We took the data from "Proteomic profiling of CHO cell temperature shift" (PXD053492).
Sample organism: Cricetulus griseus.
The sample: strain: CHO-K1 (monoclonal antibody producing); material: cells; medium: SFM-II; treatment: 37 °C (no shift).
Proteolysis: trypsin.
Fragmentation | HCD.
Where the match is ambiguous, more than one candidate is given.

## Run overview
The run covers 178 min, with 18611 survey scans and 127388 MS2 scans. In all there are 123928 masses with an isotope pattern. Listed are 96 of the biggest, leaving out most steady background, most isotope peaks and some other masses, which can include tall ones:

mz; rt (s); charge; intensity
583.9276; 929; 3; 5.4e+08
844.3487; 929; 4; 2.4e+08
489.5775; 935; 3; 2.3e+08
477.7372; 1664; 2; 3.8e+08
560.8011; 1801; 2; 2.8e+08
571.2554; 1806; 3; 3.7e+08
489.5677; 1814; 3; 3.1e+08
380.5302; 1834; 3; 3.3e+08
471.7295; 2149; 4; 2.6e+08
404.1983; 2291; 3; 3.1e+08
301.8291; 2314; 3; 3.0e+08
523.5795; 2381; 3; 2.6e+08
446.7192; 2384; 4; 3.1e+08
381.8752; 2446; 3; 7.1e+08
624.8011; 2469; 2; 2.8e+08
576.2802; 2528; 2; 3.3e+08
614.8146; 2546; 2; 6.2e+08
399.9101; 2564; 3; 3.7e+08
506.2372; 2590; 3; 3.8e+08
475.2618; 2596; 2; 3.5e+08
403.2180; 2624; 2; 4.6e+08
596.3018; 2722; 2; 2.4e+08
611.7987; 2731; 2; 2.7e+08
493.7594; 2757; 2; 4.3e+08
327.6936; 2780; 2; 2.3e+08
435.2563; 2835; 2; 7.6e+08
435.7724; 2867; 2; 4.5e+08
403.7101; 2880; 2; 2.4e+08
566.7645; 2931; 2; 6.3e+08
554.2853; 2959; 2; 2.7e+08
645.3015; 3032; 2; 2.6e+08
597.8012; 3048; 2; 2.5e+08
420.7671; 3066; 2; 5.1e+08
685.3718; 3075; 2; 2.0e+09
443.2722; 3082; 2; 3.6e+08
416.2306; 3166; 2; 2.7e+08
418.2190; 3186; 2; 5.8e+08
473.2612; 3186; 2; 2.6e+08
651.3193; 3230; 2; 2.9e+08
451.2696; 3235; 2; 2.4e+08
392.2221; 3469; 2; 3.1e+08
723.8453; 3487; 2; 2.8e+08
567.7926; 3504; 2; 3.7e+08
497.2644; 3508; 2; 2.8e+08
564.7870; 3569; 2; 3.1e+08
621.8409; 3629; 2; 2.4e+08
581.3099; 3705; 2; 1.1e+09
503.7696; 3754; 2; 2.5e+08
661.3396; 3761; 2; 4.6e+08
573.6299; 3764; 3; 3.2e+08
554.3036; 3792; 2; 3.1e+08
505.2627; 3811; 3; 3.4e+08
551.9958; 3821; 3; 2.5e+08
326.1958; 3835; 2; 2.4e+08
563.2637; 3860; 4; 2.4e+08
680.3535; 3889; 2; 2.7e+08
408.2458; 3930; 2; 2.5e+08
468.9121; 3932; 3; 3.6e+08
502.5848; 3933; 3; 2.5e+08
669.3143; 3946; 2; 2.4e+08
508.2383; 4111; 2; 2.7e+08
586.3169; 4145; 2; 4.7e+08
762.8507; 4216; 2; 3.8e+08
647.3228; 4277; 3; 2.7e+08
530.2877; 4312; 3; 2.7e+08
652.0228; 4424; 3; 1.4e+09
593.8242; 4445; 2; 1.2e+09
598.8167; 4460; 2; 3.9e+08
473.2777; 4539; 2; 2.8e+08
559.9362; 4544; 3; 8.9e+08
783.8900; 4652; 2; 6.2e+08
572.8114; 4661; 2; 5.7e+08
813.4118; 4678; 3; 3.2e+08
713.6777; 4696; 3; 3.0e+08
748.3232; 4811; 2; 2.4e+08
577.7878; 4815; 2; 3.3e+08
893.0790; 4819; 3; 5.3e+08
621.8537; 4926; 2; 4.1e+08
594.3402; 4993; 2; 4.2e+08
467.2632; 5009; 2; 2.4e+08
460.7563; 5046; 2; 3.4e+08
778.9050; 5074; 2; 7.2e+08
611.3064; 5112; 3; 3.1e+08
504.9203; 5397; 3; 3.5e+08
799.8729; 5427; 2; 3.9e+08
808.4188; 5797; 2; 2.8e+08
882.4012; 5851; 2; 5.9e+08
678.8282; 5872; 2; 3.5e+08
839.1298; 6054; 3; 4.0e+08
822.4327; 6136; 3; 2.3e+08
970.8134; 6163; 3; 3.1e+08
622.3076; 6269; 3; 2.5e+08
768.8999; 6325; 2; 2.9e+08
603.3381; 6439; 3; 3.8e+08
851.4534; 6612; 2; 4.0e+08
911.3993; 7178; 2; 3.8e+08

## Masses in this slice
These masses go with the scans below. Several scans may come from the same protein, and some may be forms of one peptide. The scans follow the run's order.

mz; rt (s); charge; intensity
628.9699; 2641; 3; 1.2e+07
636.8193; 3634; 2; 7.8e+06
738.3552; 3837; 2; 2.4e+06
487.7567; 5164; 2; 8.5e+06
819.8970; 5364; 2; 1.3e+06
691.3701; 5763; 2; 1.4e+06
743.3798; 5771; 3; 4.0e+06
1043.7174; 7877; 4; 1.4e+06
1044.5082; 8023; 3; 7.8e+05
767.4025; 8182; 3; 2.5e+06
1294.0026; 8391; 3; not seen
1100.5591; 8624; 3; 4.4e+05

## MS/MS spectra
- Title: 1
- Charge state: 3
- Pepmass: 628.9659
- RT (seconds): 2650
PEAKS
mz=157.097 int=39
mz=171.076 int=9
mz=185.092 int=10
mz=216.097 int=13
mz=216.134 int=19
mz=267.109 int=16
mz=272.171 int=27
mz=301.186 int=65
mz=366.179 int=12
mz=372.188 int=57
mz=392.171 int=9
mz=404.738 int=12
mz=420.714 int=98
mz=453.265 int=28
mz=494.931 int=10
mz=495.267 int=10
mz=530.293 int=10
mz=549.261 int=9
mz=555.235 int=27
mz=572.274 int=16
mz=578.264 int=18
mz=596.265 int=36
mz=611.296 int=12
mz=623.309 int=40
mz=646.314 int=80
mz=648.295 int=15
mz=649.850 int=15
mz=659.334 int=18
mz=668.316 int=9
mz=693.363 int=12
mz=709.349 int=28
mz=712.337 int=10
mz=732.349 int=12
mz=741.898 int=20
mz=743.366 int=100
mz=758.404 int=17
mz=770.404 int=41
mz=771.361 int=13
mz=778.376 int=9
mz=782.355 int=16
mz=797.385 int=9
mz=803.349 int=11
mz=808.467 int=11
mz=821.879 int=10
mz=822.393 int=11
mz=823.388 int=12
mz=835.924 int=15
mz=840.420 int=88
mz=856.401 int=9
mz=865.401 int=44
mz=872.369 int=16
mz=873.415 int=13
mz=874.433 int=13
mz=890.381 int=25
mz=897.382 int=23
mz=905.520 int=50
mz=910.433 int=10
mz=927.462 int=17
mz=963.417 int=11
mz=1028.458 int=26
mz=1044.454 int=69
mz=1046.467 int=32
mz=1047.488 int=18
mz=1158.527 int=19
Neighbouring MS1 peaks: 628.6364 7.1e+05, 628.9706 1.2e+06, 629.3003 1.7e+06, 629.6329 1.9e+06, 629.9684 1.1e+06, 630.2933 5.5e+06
Annotation: 301.19 = y3; 530.29 = y5; 659.33 = y6; 758.40 = y7; 267.11 = b2; 366.18 = b3; 596.27 = b5; 709.35 = b6; 910.43 = b8; 856.40 = y8-17; 1158.53 = y11-17; 865.40 = y16-17^2; 778.38 = b7-18; 555.24 = b10-17^2
Interpretation: HEVTEISNTDVETQPGK selected as M+1 (90%)
From: Neuroblast differentiation-associated protein AHNAK isoform X20 (Ahnak, A0A9J7GVT0)
Likely co-fragmented peptide: GVSTVFHC[+57.0215]ASPPPSSNNK (3+, m/z 629.30): 157.10 = b2; 549.26 = y5; 646.31 = y6; 743.37 = y7; 840.42 = y8; 1046.47 = b10

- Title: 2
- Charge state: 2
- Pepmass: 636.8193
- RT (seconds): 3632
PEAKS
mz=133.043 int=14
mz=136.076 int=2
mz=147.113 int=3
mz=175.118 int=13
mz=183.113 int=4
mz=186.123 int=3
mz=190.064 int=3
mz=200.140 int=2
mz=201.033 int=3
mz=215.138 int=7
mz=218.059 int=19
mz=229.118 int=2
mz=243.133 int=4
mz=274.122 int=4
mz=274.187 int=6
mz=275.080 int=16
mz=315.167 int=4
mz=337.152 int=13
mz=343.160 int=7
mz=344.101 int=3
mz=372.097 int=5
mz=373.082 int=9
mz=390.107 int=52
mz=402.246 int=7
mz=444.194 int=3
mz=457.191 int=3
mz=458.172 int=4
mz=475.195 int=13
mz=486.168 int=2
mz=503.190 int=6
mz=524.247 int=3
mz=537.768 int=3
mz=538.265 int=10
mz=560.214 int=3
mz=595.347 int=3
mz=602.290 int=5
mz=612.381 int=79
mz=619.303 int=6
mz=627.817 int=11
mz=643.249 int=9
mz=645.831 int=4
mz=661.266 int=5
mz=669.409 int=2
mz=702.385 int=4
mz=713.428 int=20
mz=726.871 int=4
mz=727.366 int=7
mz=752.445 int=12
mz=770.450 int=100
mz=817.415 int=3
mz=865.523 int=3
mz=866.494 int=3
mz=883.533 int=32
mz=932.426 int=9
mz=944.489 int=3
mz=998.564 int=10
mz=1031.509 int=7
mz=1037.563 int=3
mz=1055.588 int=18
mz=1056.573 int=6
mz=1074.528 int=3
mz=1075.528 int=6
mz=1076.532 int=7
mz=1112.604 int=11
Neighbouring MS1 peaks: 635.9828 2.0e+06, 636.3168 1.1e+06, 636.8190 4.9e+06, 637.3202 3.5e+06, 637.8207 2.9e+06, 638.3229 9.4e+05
Annotation: 175.12 = y1; 274.19 = y2; 402.25 = y3; 612.38 = y5; 713.43 = y6; 770.45 = y7; 883.53 = y8; 998.56 = y9; 1055.59 = y10; 1112.60 = y11; 218.06 = b2; 275.08 = b3; 390.11 = b4; 503.19 = b5; 560.21 = b6; 661.27 = b7; 752.45 = y7-18; 865.52 = y8-18; 1037.56 = y10-18; 372.10 = b4-18; 643.25 = b7-18; 133.04 = a1; 190.06 = a2; 475.20 = a5; 627.82 = parent-18^2; 229.12 = internal-DL; 343.16 = internal-GGDL
Interpretation: C[+57.0215]GGDLGTPIQVR (99%)
From: Copine-1 (LOC100756430, A0A9J7H1G1)

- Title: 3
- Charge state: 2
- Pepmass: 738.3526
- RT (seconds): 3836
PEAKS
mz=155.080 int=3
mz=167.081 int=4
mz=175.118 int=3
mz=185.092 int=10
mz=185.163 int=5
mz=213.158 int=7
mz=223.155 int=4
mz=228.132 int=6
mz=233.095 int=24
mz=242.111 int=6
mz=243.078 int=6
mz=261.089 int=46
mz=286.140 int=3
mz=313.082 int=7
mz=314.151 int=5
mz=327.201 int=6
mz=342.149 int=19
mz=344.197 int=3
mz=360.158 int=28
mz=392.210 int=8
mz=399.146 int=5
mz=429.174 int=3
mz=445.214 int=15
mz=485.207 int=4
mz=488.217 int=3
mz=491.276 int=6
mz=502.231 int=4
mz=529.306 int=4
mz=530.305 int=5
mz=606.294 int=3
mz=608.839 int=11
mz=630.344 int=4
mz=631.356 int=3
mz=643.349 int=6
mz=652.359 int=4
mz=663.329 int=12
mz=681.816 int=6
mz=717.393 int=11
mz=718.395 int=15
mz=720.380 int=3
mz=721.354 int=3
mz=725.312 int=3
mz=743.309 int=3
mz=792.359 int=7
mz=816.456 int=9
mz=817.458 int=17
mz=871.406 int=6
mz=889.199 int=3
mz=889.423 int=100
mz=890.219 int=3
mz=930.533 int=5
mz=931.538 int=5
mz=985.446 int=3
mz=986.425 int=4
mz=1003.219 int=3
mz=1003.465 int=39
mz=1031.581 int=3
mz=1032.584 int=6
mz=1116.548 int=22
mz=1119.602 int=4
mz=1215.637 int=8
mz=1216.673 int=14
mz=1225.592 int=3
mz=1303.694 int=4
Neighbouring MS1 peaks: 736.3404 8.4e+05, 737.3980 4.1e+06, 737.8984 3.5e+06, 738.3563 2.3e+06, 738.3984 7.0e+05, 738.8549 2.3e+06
Annotation: 392.21 = y4; 491.28 = y5; 663.33 = y7; 792.36 = y8; 889.42 = y9; 445.21 = y9^2; 1003.47 = y10; 502.23 = y10^2; 1116.55 = y11; 1215.64 = y12; 261.09 = b2; 360.16 = b3; 871.41 = y9-18; 986.43 = y10-17; 243.08 = b2-18; 342.15 = b3-18; 233.10 = a2; 185.16 = internal-VL-28; 213.16 = internal-VL; 228.13 = internal-LN; 327.20 = internal-VLN; 344.20 = internal-MVL; 399.15 = internal-PEGD
Interpretation: EMVLNPEGDVSSAK (99%)
From: Copine-1 (LOC100756430, A0A9J7H1G1)

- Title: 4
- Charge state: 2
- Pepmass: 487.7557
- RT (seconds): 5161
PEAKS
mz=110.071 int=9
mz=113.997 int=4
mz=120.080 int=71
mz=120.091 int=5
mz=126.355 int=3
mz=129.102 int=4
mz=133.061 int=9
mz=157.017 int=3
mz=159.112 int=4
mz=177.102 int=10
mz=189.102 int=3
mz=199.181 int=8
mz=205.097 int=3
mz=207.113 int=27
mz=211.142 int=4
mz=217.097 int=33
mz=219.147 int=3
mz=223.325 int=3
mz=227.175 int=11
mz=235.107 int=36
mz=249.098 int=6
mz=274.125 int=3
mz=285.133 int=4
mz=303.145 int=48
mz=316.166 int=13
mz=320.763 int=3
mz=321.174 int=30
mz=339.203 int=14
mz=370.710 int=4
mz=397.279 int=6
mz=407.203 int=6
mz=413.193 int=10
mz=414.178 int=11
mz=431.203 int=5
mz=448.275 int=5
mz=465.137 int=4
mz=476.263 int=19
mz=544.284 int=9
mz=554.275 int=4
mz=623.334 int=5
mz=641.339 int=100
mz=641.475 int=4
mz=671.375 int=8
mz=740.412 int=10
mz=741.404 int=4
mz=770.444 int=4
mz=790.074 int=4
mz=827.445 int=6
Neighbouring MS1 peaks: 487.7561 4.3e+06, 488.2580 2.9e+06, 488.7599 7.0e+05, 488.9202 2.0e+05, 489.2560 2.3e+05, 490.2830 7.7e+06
Annotation: 303.15 = y2; 431.20 = y3; 544.28 = y4; 641.34 = y5; 321.17 = y5^2; 740.41 = y6; 370.71 = y6^2; 827.45 = y7; 235.11 = b2; 285.13 = y2-18; 413.19 = y3-18; 414.18 = y3-17; 217.10 = b2-18; 316.17 = b3-18; 207.11 = a2; 211.14 = internal-PL; 339.20 = internal-PLQ; 476.26 = internal-PLQH; 110.07 = immonium H; 120.08 = immonium F
Interpretation: FSVPLQHF (99%)
From: Copine-1 (LOC100756430, A0A9J7H1G1)

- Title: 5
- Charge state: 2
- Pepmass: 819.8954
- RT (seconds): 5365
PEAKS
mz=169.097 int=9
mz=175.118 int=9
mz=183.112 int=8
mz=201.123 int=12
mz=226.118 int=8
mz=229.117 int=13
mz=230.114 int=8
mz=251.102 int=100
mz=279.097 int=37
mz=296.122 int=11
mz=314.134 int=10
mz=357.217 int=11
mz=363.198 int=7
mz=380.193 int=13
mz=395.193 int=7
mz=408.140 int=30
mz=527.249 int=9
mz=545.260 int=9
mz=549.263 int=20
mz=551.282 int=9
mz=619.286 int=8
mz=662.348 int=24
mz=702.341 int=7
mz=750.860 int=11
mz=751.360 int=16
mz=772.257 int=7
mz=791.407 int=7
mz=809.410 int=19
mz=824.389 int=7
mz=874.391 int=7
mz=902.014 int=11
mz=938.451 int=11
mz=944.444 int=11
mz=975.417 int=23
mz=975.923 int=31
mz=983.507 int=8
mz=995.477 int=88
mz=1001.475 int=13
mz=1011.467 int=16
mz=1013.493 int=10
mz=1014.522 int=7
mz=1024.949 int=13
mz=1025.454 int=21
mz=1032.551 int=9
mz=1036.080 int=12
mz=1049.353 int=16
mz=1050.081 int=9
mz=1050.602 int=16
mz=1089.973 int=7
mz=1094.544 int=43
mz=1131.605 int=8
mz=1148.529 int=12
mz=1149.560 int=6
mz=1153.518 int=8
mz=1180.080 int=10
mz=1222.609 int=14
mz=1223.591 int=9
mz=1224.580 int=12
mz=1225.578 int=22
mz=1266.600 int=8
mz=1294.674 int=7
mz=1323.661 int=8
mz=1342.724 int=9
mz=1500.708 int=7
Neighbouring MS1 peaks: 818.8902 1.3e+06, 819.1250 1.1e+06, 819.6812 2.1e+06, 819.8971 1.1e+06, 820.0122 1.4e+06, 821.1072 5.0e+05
Annotation: 175.12 = y1; 363.20 = y3; 549.26 = y5; 662.35 = y6; 809.41 = y7; 938.45 = y8; 995.48 = y9; 1094.54 = y10; 1222.61 = y11; 1323.66 = y12; 229.12 = b2; 545.26 = b5; 791.41 = y7-18; 527.25 = b5-18; 201.12 = a2
Interpretation: LDSTQVGEFLGESTR (99%)
From: ADP ribosylation factor guanine nucleotide exchange factor 2 (Arfgef2, A0A8C2MHG9)
Likely co-fragmented peptide: DMHGDSEYNIM[+15.9949]FGPDIC[+57.0215]GPGTK (3+, m/z 819.68): 619.29 = y6; 772.26 = b7; 944.44 = y9; 1001.48 = y10

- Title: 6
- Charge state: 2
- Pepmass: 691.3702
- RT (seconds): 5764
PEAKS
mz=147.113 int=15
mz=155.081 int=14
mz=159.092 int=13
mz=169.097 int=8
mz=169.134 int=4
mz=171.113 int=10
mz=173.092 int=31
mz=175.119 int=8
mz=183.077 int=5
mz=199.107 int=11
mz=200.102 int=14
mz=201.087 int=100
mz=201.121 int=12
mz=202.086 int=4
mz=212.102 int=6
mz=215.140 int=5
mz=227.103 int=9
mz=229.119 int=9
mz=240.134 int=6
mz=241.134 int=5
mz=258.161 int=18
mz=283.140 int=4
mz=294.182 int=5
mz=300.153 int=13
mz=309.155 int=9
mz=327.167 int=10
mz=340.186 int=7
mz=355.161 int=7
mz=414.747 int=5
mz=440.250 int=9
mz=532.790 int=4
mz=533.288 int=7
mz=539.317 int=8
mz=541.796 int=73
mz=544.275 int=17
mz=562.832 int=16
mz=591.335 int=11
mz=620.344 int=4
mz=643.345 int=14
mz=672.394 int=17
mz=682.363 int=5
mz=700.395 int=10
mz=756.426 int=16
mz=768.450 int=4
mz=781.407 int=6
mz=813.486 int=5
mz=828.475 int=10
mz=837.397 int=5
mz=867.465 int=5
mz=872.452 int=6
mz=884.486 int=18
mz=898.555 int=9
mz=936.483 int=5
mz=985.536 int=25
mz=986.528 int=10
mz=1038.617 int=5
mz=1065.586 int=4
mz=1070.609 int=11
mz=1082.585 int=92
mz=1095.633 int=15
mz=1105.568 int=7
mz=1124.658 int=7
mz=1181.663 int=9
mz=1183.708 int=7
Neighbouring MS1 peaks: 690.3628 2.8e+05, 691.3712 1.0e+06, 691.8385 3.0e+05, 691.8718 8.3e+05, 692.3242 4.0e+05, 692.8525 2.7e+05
Annotation: 147.11 = y1; 294.18 = y2; 544.28 = y4; 643.35 = y5; 756.43 = y6; 884.49 = y7; 985.54 = y8; 1082.59 = y9; 541.80 = y9^2; 1181.66 = y10; 591.34 = y10^2; 201.09 = b2; 300.15 = b3; 867.47 = y7-17; 532.79 = y9-18^2; 533.29 = y9-17^2; 183.08 = b2-18; 173.09 = a2; 682.36 = parent-18^2; 171.11 = internal-PT-28; 199.11 = internal-PT; 201.12 = internal-EV-28; 229.12 = internal-EV; 309.16 = internal-PTQ-18; 327.17 = internal-PTQ; 440.25 = internal-PTQL; 539.32 = internal-PTQLV
Interpretation: AEVPTQLVSYFK (99%)
From: Copine-1 (LOC100756430, A0A9J7H1G1)

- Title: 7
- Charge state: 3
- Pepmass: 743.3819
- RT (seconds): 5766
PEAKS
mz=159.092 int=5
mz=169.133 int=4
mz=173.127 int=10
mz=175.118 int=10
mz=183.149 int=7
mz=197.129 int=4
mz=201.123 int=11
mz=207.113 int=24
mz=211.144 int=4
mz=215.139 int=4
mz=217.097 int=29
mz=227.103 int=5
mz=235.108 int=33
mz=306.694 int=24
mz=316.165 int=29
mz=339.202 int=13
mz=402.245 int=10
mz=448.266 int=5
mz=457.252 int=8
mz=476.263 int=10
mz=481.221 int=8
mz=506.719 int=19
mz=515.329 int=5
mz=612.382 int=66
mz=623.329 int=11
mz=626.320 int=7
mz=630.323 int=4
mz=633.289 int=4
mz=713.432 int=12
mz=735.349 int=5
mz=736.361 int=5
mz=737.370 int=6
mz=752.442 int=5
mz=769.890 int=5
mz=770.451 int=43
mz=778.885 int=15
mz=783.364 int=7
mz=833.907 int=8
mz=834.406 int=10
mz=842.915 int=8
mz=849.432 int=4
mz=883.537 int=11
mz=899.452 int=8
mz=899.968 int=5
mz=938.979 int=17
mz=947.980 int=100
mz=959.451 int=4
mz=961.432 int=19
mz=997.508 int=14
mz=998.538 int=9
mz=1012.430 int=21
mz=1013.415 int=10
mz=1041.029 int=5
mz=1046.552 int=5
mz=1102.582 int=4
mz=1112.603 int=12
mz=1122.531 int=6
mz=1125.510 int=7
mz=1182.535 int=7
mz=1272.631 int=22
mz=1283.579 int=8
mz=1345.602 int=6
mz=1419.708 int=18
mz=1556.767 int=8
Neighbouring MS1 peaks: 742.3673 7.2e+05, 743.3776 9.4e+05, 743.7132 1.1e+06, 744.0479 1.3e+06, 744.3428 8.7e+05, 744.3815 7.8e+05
Relative to scan 2, this peptide measures about 955.50 Da heavier. The peaks in common include scan 2's y1, y3, y5, y6, y7, y8 and y11. Moved by the same mass: scan 2's b4 to 1345.60 (b12 here).
Annotation: 175.12 = y1; 402.25 = y3; 515.33 = y4; 612.38 = y5; 306.69 = y5^2; 713.43 = y6; 770.45 = y7; 883.54 = y8; 1112.60 = y11; 1272.63 = y12; 1419.71 = y13; 1556.77 = y14; 778.89 = y14^2; 842.92 = y15^2; 899.45 = y16^2; 947.98 = y17^2; 997.51 = y18^2; 1041.03 = y19^2; 235.11 = b2; 1345.60 = b12; 752.44 = y7-18; 769.89 = y14-18^2; 833.91 = y15-18^2; 834.41 = y15-17^2; 938.98 = y17-18^2; 217.10 = b2-18; 316.17 = b3-18; 207.11 = a2; 737.37 = parent-18^3; 169.13 = internal-VP-28; 183.15 = internal-PL-28; 197.13 = internal-VP; 211.14 = internal-PL; 339.20 = internal-PLQ; 476.26 = internal-PLQH; 623.33 = internal-PLQHF; 783.36 = internal-PLQHFC[+57.0215]
Interpretation: FSVPLQHFC[+57.0215]GGDLGTPIQVR (99%)
From: Copine-1 (LOC100756430, A0A9J7H1G1)

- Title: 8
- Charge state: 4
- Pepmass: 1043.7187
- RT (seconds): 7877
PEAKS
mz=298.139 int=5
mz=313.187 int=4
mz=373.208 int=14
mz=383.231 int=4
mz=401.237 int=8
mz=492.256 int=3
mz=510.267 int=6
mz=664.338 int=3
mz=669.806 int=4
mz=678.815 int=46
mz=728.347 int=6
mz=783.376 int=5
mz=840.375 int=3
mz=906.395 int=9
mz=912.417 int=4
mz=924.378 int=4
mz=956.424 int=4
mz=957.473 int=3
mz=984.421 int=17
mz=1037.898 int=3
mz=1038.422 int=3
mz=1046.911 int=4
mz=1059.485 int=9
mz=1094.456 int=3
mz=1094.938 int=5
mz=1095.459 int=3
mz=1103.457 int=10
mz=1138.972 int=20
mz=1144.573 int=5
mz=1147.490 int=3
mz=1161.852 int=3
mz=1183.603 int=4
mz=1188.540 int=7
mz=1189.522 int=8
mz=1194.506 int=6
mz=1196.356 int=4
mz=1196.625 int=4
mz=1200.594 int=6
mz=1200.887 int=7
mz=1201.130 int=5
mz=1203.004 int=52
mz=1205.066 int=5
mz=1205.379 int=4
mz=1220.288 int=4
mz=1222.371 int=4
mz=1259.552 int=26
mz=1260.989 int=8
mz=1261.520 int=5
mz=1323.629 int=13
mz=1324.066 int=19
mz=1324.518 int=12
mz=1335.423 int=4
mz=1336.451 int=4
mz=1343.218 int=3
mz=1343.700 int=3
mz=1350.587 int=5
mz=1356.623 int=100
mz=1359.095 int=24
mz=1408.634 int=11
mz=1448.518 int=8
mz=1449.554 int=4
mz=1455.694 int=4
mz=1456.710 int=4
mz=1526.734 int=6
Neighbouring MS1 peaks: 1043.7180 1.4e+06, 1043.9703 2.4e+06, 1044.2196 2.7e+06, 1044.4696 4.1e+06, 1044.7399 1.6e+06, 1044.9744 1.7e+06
Annotation: 373.21 = y3; 510.27 = y4; 783.38 = y6; 912.42 = y7; 1059.49 = y8; 1188.54 = y9; 1259.55 = y10; 1356.62 = y11; 678.82 = y11^2; 1455.69 = y12; 728.35 = y12^2; 1526.73 = y13; 1222.37 = b11; 1335.42 = b12; 1448.52 = b13; 1046.91 = b19^2; 1103.46 = b20^2; 1138.97 = b21^2; 1203.00 = b22^2; 1359.10 = b25^2; 906.40 = b25^3; 1408.63 = b26^2; 492.26 = y4-18; 669.81 = y11-18^2; 1037.90 = b19-18^2; 1094.46 = b20-18^2; 1194.51 = b22-17^2; 1350.59 = b25-17^2; 298.14 = internal-PAE; 313.19 = internal-LAQ
Interpretation: C[+39.9949]SDYDSDGSHDLIGTFHTTLAQLQAVPAEFEC[+57.0215]IHPEK (30%)
From: Copine-1 (LOC100756430, A0A9J7H1G1), if the peptide is right

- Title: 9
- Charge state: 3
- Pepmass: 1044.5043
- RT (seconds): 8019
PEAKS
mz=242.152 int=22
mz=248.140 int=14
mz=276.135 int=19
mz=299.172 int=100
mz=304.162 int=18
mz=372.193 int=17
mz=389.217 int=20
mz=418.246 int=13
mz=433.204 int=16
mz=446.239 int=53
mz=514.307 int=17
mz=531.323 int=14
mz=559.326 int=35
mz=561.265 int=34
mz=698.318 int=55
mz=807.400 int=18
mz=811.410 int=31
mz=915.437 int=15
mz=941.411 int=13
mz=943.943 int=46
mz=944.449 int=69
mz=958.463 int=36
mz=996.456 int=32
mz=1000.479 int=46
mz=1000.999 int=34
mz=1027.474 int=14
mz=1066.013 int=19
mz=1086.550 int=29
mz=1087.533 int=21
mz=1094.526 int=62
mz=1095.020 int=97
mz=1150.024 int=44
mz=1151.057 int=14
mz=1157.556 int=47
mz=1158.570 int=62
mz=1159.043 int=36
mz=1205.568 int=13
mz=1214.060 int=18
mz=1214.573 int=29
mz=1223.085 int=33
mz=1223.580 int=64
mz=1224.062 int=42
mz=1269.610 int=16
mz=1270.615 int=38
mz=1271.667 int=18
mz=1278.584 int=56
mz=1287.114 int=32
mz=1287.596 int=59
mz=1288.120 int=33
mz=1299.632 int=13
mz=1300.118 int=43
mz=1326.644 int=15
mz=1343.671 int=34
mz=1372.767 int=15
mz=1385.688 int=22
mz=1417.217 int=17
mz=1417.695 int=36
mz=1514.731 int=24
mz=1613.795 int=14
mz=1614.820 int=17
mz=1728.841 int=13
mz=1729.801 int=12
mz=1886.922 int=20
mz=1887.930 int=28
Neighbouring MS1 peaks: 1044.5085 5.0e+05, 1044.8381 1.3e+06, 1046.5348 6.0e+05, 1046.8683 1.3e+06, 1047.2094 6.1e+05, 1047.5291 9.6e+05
Annotation: 304.16 = y2; 433.20 = y3; 561.27 = y4; 698.32 = y5; 811.41 = y6; 958.46 = y7; 1086.55 = y8; 1157.56 = y9; 1385.69 = y11; 1514.73 = y12; 1613.80 = y13; 807.40 = y13^2; 1728.84 = y14; 915.44 = y15^2; 1886.92 = y16; 943.94 = y16^2; 1000.48 = y17^2; 1066.01 = y18^2; 1094.53 = y19^2; 1158.57 = y20^2; 1223.09 = y21^2; 1287.11 = y22^2; 299.17 = b3; 446.24 = b4; 559.33 = b5; 1150.02 = y20-17^2; 1214.06 = y21-18^2; 1214.57 = y21-17^2; 1278.58 = y22-17^2; 1729.80 = b16-17; 418.25 = a4; 242.15 = internal-IQ; 248.14 = internal-QF-28; 276.14 = internal-QF; 389.22 = internal-IQF; 944.45 = y16^2 M+1; 1095.02 = y19^2 M+1; 1223.58 = y21^2 M+1; 1887.93 = y16 M+1
Interpretation: GIQFLQEQGMLGTDVEDIAQFLHQEER (99%)
From: ADP ribosylation factor guanine nucleotide exchange factor 2 (Arfgef2, A0A8C2MHG9)

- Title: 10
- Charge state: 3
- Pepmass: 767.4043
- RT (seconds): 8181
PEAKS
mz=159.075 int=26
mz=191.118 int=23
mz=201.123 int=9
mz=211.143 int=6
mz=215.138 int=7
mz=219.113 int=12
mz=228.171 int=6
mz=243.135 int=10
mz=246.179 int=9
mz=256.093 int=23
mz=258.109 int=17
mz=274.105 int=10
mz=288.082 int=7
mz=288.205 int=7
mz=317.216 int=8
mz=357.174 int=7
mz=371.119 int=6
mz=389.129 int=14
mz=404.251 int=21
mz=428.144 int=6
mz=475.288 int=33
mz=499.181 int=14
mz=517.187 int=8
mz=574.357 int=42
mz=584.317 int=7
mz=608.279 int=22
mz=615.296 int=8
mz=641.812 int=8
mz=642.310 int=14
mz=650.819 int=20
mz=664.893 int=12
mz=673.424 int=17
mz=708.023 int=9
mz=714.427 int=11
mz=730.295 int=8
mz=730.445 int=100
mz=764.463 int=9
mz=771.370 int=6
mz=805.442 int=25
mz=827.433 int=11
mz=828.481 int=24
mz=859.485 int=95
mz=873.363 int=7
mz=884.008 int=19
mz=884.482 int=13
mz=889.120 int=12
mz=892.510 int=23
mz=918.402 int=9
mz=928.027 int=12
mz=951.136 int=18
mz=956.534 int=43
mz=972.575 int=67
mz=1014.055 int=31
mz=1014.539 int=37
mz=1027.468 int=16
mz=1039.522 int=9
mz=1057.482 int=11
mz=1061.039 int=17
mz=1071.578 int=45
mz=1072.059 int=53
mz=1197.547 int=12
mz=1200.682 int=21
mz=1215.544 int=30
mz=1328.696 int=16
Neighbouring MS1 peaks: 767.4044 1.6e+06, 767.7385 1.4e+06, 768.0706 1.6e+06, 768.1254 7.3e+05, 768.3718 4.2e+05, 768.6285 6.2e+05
Annotation: 246.18 = y2; 317.22 = y3; 404.25 = y4; 475.29 = y5; 574.36 = y6; 673.42 = y7; 730.45 = y8; 859.49 = y9; 972.58 = y10; 1200.68 = y12; 664.89 = y13^2; 714.43 = y14^2; 828.48 = y16^2; 892.51 = y17^2; 928.03 = y18^2; 956.53 = y19^2; 1014.06 = y20^2; 1071.58 = y21^2; 159.08 = b2; 274.11 = b3; 389.13 = b4; 517.19 = b6; 873.36 = b9; 1215.54 = b12; 608.28 = b12^2; 228.17 = y2-18; 884.01 = y17-17^2; 256.09 = b3-18; 371.12 = b4-18; 428.14 = b5-18; 499.18 = b6-18; 1197.55 = b12-18; 215.14 = internal-LE-28; 243.14 = internal-LE; 258.11 = internal-QE; 288.08 = internal-DDG; 357.17 = internal-QEV
Interpretation: GTDDGAQEVVKDILEGVVASAVK (99%)
From: ADP ribosylation factor guanine nucleotide exchange factor 2 (Arfgef2, A0A8C2MHG9)

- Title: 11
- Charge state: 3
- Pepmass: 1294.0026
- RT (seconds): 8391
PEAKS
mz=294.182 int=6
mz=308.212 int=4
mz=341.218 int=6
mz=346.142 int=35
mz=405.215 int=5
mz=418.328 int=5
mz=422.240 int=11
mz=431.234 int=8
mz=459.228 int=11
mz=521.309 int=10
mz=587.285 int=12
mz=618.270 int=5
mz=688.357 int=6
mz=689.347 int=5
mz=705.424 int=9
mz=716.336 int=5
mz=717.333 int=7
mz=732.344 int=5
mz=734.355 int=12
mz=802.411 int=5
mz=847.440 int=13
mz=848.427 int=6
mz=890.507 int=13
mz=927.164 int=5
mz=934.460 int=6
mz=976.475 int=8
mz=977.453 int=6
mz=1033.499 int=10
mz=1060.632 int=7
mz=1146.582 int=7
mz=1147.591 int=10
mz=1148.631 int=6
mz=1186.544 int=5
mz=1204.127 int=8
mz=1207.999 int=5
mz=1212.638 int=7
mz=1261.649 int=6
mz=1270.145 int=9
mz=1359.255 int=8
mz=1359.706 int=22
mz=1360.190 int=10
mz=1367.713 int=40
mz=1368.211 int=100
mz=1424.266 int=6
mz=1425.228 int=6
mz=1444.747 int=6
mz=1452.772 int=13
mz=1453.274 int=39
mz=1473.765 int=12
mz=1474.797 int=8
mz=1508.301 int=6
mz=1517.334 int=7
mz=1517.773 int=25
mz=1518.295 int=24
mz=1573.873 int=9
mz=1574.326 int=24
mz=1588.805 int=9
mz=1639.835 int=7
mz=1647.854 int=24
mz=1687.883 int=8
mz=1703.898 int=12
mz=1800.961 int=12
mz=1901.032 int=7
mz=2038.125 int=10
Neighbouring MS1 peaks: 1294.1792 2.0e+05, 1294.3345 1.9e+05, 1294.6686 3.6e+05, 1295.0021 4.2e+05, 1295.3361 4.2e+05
Annotation: 294.18 = y2; 422.24 = y3; 521.31 = y4; 705.42 = y6; 890.51 = y8; 1060.63 = y10; 1473.77 = y14; 1588.81 = y15; 1687.88 = y16; 1800.96 = y17; 1367.71 = y26^2; 1424.27 = y27^2; 1452.77 = y28^2; 346.14 = b3; 459.23 = b4; 587.29 = b5; 734.36 = b6; 847.44 = b7; 976.48 = b8; 1033.50 = b9; 1146.58 = b10; 1204.13 = b22^2; 405.22 = y3-17; 1508.30 = y29-18^2; 716.34 = b6-18; 717.33 = b6-17; 431.23 = a4; 341.22 = internal-VLQ; 1368.21 = y26^2 M+1; 1453.27 = y28^2 M+1
Interpretation: MDVLQFLEGIPVDESAVHVLVDNNGQGLGQALVQFK (99%)
From: Copine-1 (LOC100756430, A0A9J7H1G1)

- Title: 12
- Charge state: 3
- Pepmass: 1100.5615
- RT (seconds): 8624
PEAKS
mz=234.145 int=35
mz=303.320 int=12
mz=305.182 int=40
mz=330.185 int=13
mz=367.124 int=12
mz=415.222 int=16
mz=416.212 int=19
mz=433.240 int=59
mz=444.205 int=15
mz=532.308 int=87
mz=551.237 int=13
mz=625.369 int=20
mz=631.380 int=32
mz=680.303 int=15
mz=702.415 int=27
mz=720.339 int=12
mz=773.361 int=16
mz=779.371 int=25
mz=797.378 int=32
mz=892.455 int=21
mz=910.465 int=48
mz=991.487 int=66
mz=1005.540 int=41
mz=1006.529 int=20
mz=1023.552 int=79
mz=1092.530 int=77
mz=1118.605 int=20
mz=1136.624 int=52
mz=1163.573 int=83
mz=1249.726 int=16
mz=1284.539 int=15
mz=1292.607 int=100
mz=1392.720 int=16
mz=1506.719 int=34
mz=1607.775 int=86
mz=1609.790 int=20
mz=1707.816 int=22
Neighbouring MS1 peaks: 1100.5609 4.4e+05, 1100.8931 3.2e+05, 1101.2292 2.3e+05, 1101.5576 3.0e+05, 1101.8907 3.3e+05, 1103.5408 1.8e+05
Annotation: 234.15 = y2; 305.18 = y3; 433.24 = y4; 532.31 = y5; 631.38 = y6; 702.42 = y7; 991.49 = y9; 1092.53 = y10; 1163.57 = y11; 1292.61 = y12; 1506.72 = y14; 1607.78 = y15; 551.24 = b5; 797.38 = b7; 910.47 = b8; 1023.55 = b9; 1136.62 = b10; 1249.73 = b11; 415.22 = y4-18; 416.21 = y4-17; 680.30 = b6-18; 779.37 = b7-18; 892.46 = b8-18; 1005.54 = b9-18; 1006.53 = b9-17; 1118.61 = b10-18
Interpretation: TASQYFVLLILTDGAVTDVEATC[+57.0215]EAVVQASK (99%)
From: Copine-1 (LOC100756430, A0A9J7H1G1)

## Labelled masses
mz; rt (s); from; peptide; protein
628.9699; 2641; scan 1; HEVTEISNTDVETQPGK selected as M+1; Ahnak
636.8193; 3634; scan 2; C[+57.0215]GGDLGTPIQVR; Copine-1 (A0A9J7H1G1)
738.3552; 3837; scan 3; EMVLNPEGDVSSAK; Copine-1 (A0A9J7H1G1)
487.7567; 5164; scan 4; FSVPLQHF; Copine-1 (A0A9J7H1G1)
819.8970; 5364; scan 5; LDSTQVGEFLGESTR; Arfgef2
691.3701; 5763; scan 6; AEVPTQLVSYFK; Copine-1 (A0A9J7H1G1)
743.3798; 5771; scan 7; FSVPLQHFC[+57.0215]GGDLGTPIQVR; Copine-1 (A0A9J7H1G1)
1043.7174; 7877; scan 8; C[+39.9949]SDYDSDGSHDLIGTFHTTLAQLQAVPAEFEC[+57.0215]IHPEK (only a guess); Copine-1 (A0A9J7H1G1), if the peptide is right
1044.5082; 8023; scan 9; GIQFLQEQGMLGTDVEDIAQFLHQEER; Arfgef2
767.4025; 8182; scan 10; GTDDGAQEVVKDILEGVVASAVK; Arfgef2
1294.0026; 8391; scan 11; MDVLQFLEGIPVDESAVHVLVDNNGQGLGQALVQFK; Copine-1 (A0A9J7H1G1)
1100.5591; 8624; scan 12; TASQYFVLLILTDGAVTDVEATC[+57.0215]EAVVQASK; Copine-1 (A0A9J7H1G1)

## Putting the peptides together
- Scans 2, 3, 4, 6, 7, 11 and 12: 7 peptides of Copine-1 (LOC100756430, A0A9J7H1G1). These scans cover residues 530-543, 558-593, 1118-1137, 1336-1366 and 1429-1440 of its 1463 residues. Scan 8 may belong here too.
- Scans 5, 9 and 10: 3 peptides of ADP ribosylation factor guanine nucleotide exchange factor 2 (Arfgef2, A0A8C2MHG9). These scans cover residues 287-309 and 668-709 of its 1792 residues.